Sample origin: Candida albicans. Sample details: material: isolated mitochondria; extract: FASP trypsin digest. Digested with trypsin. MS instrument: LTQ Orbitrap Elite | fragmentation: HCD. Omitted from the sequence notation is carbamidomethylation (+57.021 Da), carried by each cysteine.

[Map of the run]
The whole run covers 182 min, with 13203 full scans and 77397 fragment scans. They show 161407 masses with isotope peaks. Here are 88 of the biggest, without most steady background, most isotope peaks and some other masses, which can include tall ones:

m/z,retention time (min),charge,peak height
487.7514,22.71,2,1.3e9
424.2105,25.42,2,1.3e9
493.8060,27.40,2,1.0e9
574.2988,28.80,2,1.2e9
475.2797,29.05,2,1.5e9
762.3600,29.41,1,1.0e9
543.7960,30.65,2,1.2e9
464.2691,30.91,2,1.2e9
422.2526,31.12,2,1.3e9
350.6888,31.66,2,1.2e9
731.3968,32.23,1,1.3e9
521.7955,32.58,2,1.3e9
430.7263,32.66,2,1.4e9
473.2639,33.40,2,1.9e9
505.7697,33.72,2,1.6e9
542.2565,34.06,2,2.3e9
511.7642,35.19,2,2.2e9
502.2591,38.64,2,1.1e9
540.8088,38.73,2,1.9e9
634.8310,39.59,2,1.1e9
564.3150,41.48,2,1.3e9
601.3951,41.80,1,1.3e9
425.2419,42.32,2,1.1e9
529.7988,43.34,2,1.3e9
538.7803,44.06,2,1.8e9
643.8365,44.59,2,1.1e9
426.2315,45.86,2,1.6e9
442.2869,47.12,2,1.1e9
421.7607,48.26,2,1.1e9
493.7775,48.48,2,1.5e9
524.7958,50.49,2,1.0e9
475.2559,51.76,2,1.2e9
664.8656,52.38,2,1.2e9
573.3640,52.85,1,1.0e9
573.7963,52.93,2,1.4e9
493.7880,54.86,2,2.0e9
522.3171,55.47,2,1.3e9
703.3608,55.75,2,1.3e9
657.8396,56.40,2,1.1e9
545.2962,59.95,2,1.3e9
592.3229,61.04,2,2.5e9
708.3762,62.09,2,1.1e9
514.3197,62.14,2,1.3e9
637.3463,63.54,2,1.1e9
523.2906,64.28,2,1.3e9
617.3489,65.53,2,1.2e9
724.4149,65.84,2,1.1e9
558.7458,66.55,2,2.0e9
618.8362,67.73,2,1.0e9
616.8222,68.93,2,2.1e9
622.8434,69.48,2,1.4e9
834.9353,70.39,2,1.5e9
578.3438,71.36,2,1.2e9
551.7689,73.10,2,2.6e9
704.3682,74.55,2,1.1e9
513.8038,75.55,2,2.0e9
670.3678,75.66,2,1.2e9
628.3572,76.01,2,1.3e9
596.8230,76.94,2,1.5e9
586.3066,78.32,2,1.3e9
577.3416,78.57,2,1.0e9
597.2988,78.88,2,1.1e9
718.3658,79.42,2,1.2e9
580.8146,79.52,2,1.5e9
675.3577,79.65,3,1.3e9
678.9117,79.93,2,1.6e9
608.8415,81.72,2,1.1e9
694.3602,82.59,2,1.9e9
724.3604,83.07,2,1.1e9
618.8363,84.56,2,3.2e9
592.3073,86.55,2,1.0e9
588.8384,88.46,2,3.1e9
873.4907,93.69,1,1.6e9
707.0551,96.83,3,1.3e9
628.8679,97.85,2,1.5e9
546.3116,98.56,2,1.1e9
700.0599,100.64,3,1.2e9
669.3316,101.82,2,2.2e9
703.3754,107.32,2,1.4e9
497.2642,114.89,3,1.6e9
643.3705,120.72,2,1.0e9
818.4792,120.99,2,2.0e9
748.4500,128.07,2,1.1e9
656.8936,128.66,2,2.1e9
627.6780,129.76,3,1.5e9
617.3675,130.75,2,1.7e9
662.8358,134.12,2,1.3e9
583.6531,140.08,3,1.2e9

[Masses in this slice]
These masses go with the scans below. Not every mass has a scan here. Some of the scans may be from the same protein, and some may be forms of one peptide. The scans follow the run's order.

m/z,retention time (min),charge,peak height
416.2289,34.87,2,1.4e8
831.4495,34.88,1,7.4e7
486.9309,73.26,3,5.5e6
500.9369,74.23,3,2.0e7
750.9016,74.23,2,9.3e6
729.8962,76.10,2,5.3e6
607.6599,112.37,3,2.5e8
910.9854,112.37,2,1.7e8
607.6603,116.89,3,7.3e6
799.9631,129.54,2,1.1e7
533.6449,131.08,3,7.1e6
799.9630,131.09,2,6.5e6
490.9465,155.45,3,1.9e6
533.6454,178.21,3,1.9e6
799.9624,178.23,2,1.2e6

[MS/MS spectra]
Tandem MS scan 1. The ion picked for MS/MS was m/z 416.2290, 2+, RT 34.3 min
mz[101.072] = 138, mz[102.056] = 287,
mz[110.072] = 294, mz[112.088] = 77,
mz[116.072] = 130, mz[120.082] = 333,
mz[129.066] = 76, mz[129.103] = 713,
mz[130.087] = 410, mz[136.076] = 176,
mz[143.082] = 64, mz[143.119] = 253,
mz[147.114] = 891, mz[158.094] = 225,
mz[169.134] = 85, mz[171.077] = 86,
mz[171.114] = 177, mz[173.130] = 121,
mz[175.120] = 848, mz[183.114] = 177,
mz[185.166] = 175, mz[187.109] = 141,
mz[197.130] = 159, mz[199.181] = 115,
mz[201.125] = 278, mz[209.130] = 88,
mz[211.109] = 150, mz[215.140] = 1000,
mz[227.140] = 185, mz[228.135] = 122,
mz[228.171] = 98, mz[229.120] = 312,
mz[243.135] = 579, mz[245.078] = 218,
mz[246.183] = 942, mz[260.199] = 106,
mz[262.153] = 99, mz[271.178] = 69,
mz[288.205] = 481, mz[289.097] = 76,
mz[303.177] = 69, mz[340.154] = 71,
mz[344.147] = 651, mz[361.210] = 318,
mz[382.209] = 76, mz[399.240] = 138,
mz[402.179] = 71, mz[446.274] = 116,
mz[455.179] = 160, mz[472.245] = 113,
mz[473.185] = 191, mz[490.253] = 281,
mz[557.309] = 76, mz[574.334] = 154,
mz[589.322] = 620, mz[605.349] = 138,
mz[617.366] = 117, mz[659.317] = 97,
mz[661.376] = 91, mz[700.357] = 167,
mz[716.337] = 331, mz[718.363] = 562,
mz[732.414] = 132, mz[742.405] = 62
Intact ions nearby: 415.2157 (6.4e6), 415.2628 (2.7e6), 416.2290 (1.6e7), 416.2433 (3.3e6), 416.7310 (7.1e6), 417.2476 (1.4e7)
Peak identities:
102.056 imm E
129.103 y1-H2O+
130.087 y1-NH3+
147.114 y1+
215.140 a2+
228.171 y2-H2O+
243.135 b2+
246.183 y2+
344.147 VED internal
361.210 y3+
472.245 y4-H2O+
490.253 y4+
589.322 y5+
700.357 y6-H2O+
718.363 y6+
Candidate: IEVEDVK - 99%

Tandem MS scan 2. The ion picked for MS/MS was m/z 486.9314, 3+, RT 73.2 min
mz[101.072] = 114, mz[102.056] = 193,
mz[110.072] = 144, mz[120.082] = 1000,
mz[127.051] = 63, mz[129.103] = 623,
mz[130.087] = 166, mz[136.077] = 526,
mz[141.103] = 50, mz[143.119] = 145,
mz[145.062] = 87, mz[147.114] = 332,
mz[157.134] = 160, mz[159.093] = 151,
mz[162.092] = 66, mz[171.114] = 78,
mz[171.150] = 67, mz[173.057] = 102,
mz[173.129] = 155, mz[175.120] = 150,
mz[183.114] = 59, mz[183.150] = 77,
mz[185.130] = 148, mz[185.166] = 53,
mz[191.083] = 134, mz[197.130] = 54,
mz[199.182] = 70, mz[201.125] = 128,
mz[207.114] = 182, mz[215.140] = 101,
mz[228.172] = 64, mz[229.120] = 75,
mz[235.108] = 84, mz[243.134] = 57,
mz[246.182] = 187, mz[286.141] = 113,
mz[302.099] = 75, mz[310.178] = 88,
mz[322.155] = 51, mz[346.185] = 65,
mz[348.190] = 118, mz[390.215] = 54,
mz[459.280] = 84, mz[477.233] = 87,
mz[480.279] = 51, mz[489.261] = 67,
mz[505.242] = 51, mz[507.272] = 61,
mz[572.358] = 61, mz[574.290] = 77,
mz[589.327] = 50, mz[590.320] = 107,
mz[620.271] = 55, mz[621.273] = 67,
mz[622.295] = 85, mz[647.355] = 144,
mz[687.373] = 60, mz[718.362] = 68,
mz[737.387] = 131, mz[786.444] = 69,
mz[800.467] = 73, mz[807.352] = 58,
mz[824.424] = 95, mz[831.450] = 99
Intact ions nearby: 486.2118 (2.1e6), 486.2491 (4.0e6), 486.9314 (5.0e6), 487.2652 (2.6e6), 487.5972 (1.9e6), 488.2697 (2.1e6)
Compared with scan 1, the neutral mass is about 627.33 Da heavier. Shared peaks include that scan's y1+, y2+, y5+ and y6+.
Peak identities:
102.056 imm E
129.103 y1-H2O+
130.087 y1-NH3+
145.062 a2+
147.114 y1+
173.057 b2+
228.172 y2-H2O+
246.182 y2+
302.099 b3+
480.279 y8++
589.327 y5+
718.362 y6+
831.450 y7+
Candidate: DGEVVKIEVEDVK - 99%
Probably co-isolated: FSFLEGGSK/2 at m/z 486.25, with b2+ 235.108, y4+ 348.190, y5+ 477.233, y6+ 590.320, y7+ 737.387, y8+ 824.424

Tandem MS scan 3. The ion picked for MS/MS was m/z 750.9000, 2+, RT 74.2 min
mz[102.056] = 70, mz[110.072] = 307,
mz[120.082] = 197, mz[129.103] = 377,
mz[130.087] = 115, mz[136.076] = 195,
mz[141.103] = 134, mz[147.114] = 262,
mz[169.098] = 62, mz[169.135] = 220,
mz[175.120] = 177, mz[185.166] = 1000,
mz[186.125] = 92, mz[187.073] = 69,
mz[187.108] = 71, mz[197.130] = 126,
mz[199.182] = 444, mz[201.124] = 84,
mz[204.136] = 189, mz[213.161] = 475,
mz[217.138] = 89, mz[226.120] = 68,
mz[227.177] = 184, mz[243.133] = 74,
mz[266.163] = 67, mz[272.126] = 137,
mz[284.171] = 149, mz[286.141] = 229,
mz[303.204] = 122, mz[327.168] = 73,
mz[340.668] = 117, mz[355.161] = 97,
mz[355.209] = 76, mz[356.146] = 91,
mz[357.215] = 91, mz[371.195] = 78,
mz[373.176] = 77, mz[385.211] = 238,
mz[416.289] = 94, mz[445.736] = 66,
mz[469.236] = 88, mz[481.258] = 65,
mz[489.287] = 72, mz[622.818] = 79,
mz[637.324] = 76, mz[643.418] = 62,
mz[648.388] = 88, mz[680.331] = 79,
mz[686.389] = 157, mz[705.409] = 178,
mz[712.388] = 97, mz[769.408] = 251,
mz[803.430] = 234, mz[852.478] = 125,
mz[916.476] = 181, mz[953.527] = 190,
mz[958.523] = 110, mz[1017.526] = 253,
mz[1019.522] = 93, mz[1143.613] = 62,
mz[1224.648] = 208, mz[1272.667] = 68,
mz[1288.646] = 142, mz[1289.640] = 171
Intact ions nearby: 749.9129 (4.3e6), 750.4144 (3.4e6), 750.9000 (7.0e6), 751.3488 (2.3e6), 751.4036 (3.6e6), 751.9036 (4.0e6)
Peak identities:
110.072 imm H
120.082 imm F
129.103 y1-H2O+
130.087 y1-NH3+
147.114 y1+
185.166 a2+
213.161 b2+
266.163 y2-H2O+
272.126 GDV internal
284.171 y2+
286.141 IGD internal
355.209 y3+
357.215 a4+
373.176 GDVT internal
385.211 b4+
648.388 y6-CH4SO+
705.409 y7-CH4SO+
712.388 y6+
769.408 y7+
852.478 y8-CH4SO+
916.476 y8+
953.527 y9-CH4SO+
1017.526 y9+
1224.648 y12-CH4SO+
1288.646 y12+
1289.640 y12+ 13C
Candidate: VIGDVTFGPM[Oxidation]LAHK - 99%

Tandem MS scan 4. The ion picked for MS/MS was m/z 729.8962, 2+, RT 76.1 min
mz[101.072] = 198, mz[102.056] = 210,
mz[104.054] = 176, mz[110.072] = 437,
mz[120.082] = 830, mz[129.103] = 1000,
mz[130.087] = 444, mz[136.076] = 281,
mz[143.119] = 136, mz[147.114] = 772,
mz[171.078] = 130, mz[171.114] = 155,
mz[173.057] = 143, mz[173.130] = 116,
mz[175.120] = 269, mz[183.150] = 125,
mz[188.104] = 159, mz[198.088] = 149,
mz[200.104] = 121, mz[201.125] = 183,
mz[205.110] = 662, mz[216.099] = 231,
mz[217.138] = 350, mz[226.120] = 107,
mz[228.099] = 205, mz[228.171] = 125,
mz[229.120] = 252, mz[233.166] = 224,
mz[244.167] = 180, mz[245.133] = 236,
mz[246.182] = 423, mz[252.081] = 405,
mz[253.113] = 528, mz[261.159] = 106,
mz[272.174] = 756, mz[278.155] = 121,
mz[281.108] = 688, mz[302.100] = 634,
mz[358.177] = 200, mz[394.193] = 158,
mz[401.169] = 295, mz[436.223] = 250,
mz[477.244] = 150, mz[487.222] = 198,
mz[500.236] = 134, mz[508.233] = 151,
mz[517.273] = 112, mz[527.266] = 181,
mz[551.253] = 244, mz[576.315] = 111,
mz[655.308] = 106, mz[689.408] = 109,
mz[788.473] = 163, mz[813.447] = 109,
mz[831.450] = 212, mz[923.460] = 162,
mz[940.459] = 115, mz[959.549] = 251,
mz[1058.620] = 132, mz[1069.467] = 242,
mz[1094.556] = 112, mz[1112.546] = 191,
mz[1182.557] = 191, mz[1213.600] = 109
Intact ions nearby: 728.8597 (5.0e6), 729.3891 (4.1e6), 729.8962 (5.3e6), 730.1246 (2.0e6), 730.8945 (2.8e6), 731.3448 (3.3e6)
Same neutral mass as scan 2, in a different charge state, but 3 min later. Shared peaks include scan 2's b2+, b3+, y1+, y2+ and y7+.
Peak identities:
102.056 imm E
129.103 y1-H2O+
130.087 y1-NH3+
147.114 y1+
173.057 b2+
228.171 y2-H2O+
246.182 y2+
302.100 b3+
401.169 b4+
500.236 b5+
813.447 y7-H2O+
831.450 y7+
959.549 y8+
1058.620 y9+
1213.600 b11+
Candidate: DGEVVKIEVEDVK - 90%

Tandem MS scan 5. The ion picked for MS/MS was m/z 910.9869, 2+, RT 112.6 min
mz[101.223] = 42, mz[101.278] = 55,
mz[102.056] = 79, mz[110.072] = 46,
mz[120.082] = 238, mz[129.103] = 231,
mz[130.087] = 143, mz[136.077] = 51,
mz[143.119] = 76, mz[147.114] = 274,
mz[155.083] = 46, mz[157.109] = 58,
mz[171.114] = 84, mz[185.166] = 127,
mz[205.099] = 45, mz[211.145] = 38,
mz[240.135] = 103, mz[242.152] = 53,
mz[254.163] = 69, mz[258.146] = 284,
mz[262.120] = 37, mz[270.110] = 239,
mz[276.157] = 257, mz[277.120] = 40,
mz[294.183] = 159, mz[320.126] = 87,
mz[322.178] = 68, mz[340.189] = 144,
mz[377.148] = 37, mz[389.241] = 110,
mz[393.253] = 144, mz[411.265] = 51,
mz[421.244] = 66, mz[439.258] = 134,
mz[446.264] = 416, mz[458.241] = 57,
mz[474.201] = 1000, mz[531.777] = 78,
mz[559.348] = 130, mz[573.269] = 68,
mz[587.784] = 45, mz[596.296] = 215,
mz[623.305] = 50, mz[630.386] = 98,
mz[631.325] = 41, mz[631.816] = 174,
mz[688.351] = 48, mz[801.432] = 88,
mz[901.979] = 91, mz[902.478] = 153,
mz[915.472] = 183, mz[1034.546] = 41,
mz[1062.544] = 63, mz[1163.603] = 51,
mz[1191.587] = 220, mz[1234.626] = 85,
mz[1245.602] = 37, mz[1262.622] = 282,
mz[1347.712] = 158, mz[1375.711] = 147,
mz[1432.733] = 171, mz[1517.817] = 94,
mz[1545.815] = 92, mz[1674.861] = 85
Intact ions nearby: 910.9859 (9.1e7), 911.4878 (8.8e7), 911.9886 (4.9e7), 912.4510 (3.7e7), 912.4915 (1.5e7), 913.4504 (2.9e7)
Peak identities:
102.056 imm E
120.082 imm F
129.103 y1-H2O+
130.087 y1-NH3+
143.119 GL-CO internal
147.114 y1+
171.114 GL internal
242.152 AIG internal
254.163 b2+
258.146 y2-H2O+
262.120 NF internal
276.157 y2+
277.120 FE internal
389.241 y3+
446.264 y4+
458.241 b8++
531.777 b9++
559.348 y5+
587.784 b10-NH3++
596.296 b10++
623.305 b11-NH3++
630.386 y6+
631.325 b5+
631.816 b11++
688.351 b6+
801.432 b7+
901.979 precursor-H2O++
902.478 precursor-NH3++
915.472 b8+
1034.546 a9+
1062.544 b9+
1191.587 b10+
1234.626 a11+
1245.602 b11-NH3+
1262.622 b11+
1347.712 a12+
1375.711 b12+
1432.733 b13+
1517.817 a14+
1545.815 b14+
1674.861 b15+
Candidate: RPFTEGLNFEAIGLEK - 99%

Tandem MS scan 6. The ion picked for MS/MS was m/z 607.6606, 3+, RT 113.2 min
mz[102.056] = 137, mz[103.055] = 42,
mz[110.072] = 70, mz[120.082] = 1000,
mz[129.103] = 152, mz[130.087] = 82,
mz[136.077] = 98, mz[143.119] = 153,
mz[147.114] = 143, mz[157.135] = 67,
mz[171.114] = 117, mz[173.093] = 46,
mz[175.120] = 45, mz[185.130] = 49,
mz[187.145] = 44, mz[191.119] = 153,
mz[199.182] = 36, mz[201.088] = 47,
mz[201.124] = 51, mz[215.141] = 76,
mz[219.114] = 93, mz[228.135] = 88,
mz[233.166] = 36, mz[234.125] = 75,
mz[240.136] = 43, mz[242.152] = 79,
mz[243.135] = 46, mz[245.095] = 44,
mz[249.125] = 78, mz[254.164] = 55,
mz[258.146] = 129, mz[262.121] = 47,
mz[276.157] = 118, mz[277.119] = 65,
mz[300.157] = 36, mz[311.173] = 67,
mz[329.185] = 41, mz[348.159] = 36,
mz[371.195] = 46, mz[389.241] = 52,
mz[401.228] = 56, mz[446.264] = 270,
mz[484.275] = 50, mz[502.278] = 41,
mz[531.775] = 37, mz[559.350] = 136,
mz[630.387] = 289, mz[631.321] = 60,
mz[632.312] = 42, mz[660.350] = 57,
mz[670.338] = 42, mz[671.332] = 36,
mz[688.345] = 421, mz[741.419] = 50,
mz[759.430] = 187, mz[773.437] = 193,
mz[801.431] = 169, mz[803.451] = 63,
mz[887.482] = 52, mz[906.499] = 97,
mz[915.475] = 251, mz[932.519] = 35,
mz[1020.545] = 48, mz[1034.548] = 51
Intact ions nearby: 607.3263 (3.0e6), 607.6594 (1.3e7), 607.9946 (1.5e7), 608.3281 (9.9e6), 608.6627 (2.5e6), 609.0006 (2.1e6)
Same neutral mass as scan 5, in a different charge state. Recurring here: that scan's b8+, b9++, y1+, y2+, y3+, y4+, y5+ and y6+.
Peak identities:
102.056 imm E
120.082 imm F
129.103 y1-H2O+
130.087 y1-NH3+
143.119 GL-CO internal
147.114 y1+
157.135 AI-CO internal
171.114 GL internal
173.093 EA-CO internal
185.130 AI internal
201.088 EA internal
215.141 LE-CO internal
228.135 LN internal
234.125 NF-CO internal
242.152 AIG internal
243.135 LE internal
249.125 FT internal
254.164 b2+
258.146 y2-H2O+
262.121 NF internal
276.157 y2+
277.119 FE internal
300.157 EGL internal
348.159 FEA internal
371.195 EAIG internal
389.241 y3+
401.228 b3+
446.264 y4+
484.275 b4-H2O+
502.278 b4+
531.775 b9++
559.350 y5+
630.387 y6+
631.321 b5+
660.350 y12++
670.338 b6-H2O+
688.345 b6+
741.419 y7-H2O+
759.430 y7+
773.437 a7+
801.431 b7+
887.482 a8+
906.499 y8+
915.475 b8+
1020.545 y9+
Candidate: RPFTEGLNFEAIGLEK - 99%

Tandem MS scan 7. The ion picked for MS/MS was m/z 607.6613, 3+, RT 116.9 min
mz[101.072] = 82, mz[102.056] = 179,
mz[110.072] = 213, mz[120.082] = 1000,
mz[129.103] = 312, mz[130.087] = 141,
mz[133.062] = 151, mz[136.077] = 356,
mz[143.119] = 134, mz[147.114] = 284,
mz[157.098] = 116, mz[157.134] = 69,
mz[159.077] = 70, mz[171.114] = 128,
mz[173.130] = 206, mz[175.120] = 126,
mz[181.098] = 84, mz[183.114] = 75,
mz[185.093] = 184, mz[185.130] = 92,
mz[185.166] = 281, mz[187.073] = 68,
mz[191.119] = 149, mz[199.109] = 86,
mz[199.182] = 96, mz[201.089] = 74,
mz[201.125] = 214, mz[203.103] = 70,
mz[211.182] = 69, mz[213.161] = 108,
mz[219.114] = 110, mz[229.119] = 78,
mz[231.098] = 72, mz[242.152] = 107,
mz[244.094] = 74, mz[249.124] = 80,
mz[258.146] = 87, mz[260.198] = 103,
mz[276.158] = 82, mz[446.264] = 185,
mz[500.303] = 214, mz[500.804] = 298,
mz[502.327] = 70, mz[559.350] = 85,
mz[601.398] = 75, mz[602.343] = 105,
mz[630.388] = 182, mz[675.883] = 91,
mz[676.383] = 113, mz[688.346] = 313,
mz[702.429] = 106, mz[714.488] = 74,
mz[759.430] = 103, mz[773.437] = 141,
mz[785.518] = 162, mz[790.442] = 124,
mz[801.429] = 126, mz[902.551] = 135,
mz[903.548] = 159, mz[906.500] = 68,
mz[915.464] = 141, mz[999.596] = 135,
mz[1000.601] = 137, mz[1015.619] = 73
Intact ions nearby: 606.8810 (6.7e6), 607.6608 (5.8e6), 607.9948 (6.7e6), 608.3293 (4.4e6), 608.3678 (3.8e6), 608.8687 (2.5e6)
Same precursor as scan 6, but 4 min later. Shared peaks include that scan's b7+, y1+, y2+, y4+, y5+, y6+, y7+ and y8+.
Peak identities:
102.056 imm E
120.082 imm F
129.103 y1-H2O+
130.087 y1-NH3+
147.114 y1+
242.152 AIG internal
258.146 y2-H2O+
276.158 y2+
446.264 y4+
559.350 y5+
630.388 y6+
688.346 b6+
759.430 y7+
773.437 a7+
801.429 b7+
906.500 y8+
Candidate: RPFTEGLNFEAIGLEK - 99%

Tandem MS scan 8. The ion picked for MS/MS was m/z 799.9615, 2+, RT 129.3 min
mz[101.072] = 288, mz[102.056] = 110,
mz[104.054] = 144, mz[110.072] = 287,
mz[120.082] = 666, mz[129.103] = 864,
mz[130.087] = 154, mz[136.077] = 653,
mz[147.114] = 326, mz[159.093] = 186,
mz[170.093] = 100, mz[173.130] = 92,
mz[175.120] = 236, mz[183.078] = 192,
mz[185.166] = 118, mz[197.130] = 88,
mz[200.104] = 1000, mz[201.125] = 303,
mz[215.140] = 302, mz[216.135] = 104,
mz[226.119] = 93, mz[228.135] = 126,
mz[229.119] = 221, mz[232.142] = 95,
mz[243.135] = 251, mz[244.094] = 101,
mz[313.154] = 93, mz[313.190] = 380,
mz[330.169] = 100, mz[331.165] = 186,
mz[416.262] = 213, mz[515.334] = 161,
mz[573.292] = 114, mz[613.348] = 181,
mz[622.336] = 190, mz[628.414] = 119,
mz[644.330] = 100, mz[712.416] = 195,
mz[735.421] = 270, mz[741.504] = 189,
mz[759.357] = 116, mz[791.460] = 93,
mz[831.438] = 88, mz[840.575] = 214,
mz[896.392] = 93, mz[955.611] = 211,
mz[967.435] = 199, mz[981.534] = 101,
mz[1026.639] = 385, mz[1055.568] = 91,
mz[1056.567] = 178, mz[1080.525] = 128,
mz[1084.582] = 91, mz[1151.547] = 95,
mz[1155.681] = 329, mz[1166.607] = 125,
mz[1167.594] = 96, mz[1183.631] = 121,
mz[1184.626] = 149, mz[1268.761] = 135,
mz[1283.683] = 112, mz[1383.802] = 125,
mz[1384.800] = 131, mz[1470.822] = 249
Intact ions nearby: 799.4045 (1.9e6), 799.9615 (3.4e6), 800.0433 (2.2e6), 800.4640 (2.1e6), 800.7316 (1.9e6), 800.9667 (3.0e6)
Peak identities:
102.056 imm E
175.120 y1+
216.135 b2+
232.142 y2+
313.154 b3-H2O+
331.165 b3+
416.262 y4+
515.334 y5+
573.292 b5+
628.414 y6+
644.330 b6+
741.504 y7+
759.357 b7+
791.460 precursor-NH3++
840.575 y8+
955.611 y9+
1026.639 y10+
1084.582 b10+
1155.681 y11+
1268.761 y12+
1383.802 y13+
1384.800 y13+ 13C
1470.822 y14+
Candidate: KSDLEADVLLVAIGR - 99%

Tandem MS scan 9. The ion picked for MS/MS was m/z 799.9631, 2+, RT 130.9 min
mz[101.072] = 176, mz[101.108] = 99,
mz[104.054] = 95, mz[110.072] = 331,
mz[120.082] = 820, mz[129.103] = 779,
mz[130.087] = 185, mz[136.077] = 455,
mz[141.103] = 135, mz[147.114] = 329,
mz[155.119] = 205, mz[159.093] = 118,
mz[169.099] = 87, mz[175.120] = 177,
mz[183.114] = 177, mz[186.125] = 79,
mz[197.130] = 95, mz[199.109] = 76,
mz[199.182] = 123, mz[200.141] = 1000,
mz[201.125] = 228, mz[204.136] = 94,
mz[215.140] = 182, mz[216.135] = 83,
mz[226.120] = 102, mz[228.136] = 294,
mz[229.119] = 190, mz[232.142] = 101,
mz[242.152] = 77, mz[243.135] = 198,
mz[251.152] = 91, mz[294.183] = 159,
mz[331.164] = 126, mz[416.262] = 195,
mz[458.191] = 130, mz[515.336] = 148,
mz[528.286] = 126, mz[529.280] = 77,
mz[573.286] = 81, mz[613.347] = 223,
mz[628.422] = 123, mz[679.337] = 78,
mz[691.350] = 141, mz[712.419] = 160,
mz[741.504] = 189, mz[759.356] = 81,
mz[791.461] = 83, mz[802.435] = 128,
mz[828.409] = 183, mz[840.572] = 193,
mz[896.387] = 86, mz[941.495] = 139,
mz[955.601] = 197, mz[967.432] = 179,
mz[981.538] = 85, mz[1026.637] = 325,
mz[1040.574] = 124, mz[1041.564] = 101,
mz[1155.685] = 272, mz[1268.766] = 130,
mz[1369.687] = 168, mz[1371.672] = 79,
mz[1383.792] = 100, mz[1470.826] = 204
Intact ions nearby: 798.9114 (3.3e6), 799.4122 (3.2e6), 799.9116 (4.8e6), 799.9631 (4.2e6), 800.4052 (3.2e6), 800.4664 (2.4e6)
Same precursor as scan 8, but 2 min later. Shared peaks include scan 8's y7+, y8+, y9+, y10+, y11+, y12+, y13+ and y14+.
Peak identities:
101.108 a1+
175.120 y1+
199.109 b2-NH3+
216.135 b2+
232.142 y2+
242.152 AIG internal
331.164 b3+
416.262 y4+
515.336 y5+
573.286 b5+
628.422 y6+
741.504 y7+
759.356 b7+
840.572 y8+
955.601 y9+
1026.637 y10+
1155.685 y11+
1268.766 y12+
1383.792 y13+
1470.826 y14+
Candidate: KSDLEADVLLVAIGR - 99%
Probably co-isolated: NIDDVVLHYSFFK/2 at m/z 798.91, with y1+ 147.114, b2+ 228.136, y2+ 294.183, b4+ 458.191, y4+ 528.286, y5+ 691.350, y6+ 828.409, y7+ 941.495, y11+ 1369.687

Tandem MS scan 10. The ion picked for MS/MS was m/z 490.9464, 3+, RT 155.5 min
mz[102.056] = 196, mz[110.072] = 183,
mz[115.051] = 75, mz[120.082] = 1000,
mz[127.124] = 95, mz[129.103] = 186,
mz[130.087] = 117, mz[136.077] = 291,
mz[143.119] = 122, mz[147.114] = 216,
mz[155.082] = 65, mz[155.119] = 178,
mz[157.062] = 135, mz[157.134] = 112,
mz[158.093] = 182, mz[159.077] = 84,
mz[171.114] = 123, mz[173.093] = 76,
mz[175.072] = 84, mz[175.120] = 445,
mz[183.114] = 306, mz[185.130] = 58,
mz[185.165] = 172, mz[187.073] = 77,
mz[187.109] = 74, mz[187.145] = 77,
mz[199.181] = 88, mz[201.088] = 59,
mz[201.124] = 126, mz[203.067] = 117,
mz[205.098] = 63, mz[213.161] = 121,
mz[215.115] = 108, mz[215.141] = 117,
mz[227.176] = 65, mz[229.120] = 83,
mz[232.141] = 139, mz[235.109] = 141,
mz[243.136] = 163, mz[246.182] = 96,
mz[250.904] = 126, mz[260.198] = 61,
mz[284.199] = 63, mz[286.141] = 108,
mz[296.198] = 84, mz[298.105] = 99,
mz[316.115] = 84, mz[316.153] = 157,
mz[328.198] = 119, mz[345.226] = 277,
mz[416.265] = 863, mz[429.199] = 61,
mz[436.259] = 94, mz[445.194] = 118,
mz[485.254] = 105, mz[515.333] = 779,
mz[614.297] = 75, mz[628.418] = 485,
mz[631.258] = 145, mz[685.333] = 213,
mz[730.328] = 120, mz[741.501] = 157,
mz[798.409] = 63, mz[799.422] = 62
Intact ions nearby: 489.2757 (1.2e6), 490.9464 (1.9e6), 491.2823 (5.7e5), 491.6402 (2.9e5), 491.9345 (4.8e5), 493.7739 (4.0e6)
Compared with scan 8, this peptide measures about 128.09 Da lighter. Shared peaks include that scan's y1+, y2+, y4+, y5+, y6+ and y7+. Moved by the same mass: that scan's b3+ to 203.067 (b2+ here), b5+ to 445.194 (b4+ here), b7+ to 631.258 (b6+ here).
Peak identities:
102.056 imm E
143.119 VA-CO internal
157.134 AI-CO internal
158.093 y1-NH3+
159.077 AD-CO internal
171.114 VA internal
173.093 EA-CO internal
175.072 a2+
175.120 y1+
185.130 AI internal
185.165 VL-CO internal
187.073 AD internal
199.181 LL-CO internal
201.088 EA internal
201.124 DL-CO internal
203.067 b2+
213.161 VL internal
215.115 y2-NH3+
215.141 LE-CO internal
227.176 LL internal
229.120 DL internal
232.141 y2+
243.136 LE internal
284.199 LVA internal
286.141 ADV internal
298.105 EAD-H2O internal
316.115 EAD internal
316.153 b3+
328.198 y3-NH3+
345.226 y3+
416.265 y4+
429.199 DLEA internal
445.194 b4+
515.333 y5+
628.418 y6+
631.258 b6+
730.328 b7+
741.501 y7+
Candidate: SDLEADVLLVAIGR - 99%

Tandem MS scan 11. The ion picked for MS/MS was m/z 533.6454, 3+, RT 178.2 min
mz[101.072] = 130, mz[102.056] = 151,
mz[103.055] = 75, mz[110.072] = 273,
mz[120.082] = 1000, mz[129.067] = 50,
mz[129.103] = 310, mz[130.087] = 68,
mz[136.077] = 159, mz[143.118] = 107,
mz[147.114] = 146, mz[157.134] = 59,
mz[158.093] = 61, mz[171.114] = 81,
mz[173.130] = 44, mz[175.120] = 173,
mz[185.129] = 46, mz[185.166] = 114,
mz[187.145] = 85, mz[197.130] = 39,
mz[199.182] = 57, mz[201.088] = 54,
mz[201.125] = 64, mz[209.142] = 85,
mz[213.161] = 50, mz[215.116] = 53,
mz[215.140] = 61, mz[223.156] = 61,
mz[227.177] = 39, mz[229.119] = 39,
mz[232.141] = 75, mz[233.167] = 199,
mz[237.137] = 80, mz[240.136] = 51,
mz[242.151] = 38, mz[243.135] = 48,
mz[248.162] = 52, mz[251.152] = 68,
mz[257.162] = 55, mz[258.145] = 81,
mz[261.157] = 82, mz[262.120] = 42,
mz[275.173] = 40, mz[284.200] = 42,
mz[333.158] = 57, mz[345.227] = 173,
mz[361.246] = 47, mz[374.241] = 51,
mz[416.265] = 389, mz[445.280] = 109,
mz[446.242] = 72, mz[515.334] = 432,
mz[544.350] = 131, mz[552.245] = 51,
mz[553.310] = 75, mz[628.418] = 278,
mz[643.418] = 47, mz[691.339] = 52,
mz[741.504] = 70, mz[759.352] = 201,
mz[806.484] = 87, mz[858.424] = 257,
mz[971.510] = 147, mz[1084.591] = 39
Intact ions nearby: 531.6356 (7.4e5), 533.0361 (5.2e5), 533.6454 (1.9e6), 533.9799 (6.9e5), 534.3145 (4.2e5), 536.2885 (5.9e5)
The same neutral mass as scan 9, at another charge, but 47 min later. Shared peaks include scan 9's b7+, y1+, y2+, y4+, y5+, y6+ and y7+.
Peak identities:
102.056 imm E
158.093 y1-NH3+
175.120 y1+
215.116 y2-NH3+
232.141 y2+
242.151 AIG internal
284.200 LVA internal
345.227 y3+
416.265 y4+
515.334 y5+
628.418 y6+
741.504 y7+
759.352 b7+
858.424 b8+
971.510 b9+
1084.591 b10+
Candidate: KSDLEADVLLVAIGR - 99%
Probably co-isolated: HVEDAVDNDKNVFVVGIQK/4 at m/z 532.28, with y1+ 147.114, b2+ 237.137, y2+ 275.173, y4+ 445.280, y5+ 544.350, b5+ 552.245, y6+ 643.418

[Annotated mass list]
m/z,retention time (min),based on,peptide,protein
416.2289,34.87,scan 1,IEVEDVK,LPD1
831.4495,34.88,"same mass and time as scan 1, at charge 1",IEVEDVK,LPD1
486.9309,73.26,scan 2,DGEVVKIEVEDVK,LPD1
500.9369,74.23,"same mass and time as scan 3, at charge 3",VIGDVTFGPM[Oxidation]LAHK,LPD1
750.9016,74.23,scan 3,VIGDVTFGPM[Oxidation]LAHK,LPD1
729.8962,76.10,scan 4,DGEVVKIEVEDVK,LPD1
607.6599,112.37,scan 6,RPFTEGLNFEAIGLEK,LPD1
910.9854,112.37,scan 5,RPFTEGLNFEAIGLEK,LPD1
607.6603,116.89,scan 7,RPFTEGLNFEAIGLEK,LPD1
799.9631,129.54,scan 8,KSDLEADVLLVAIGR,LPD1
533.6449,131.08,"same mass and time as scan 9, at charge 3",KSDLEADVLLVAIGR,LPD1
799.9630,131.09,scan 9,KSDLEADVLLVAIGR,LPD1
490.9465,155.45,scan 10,SDLEADVLLVAIGR,LPD1
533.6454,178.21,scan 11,KSDLEADVLLVAIGR,LPD1
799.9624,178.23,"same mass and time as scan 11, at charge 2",KSDLEADVLLVAIGR,LPD1

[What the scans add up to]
- Scans 1, 2, 3, 4, 5, 6, 7, 8, 9, 10 and 11: 6 peptides of Dihydrolipoyl dehydrogenase (LPD1, Q59RQ6). These scans cover residues 268-280, 284-314 and 335-348 of its 491 residues.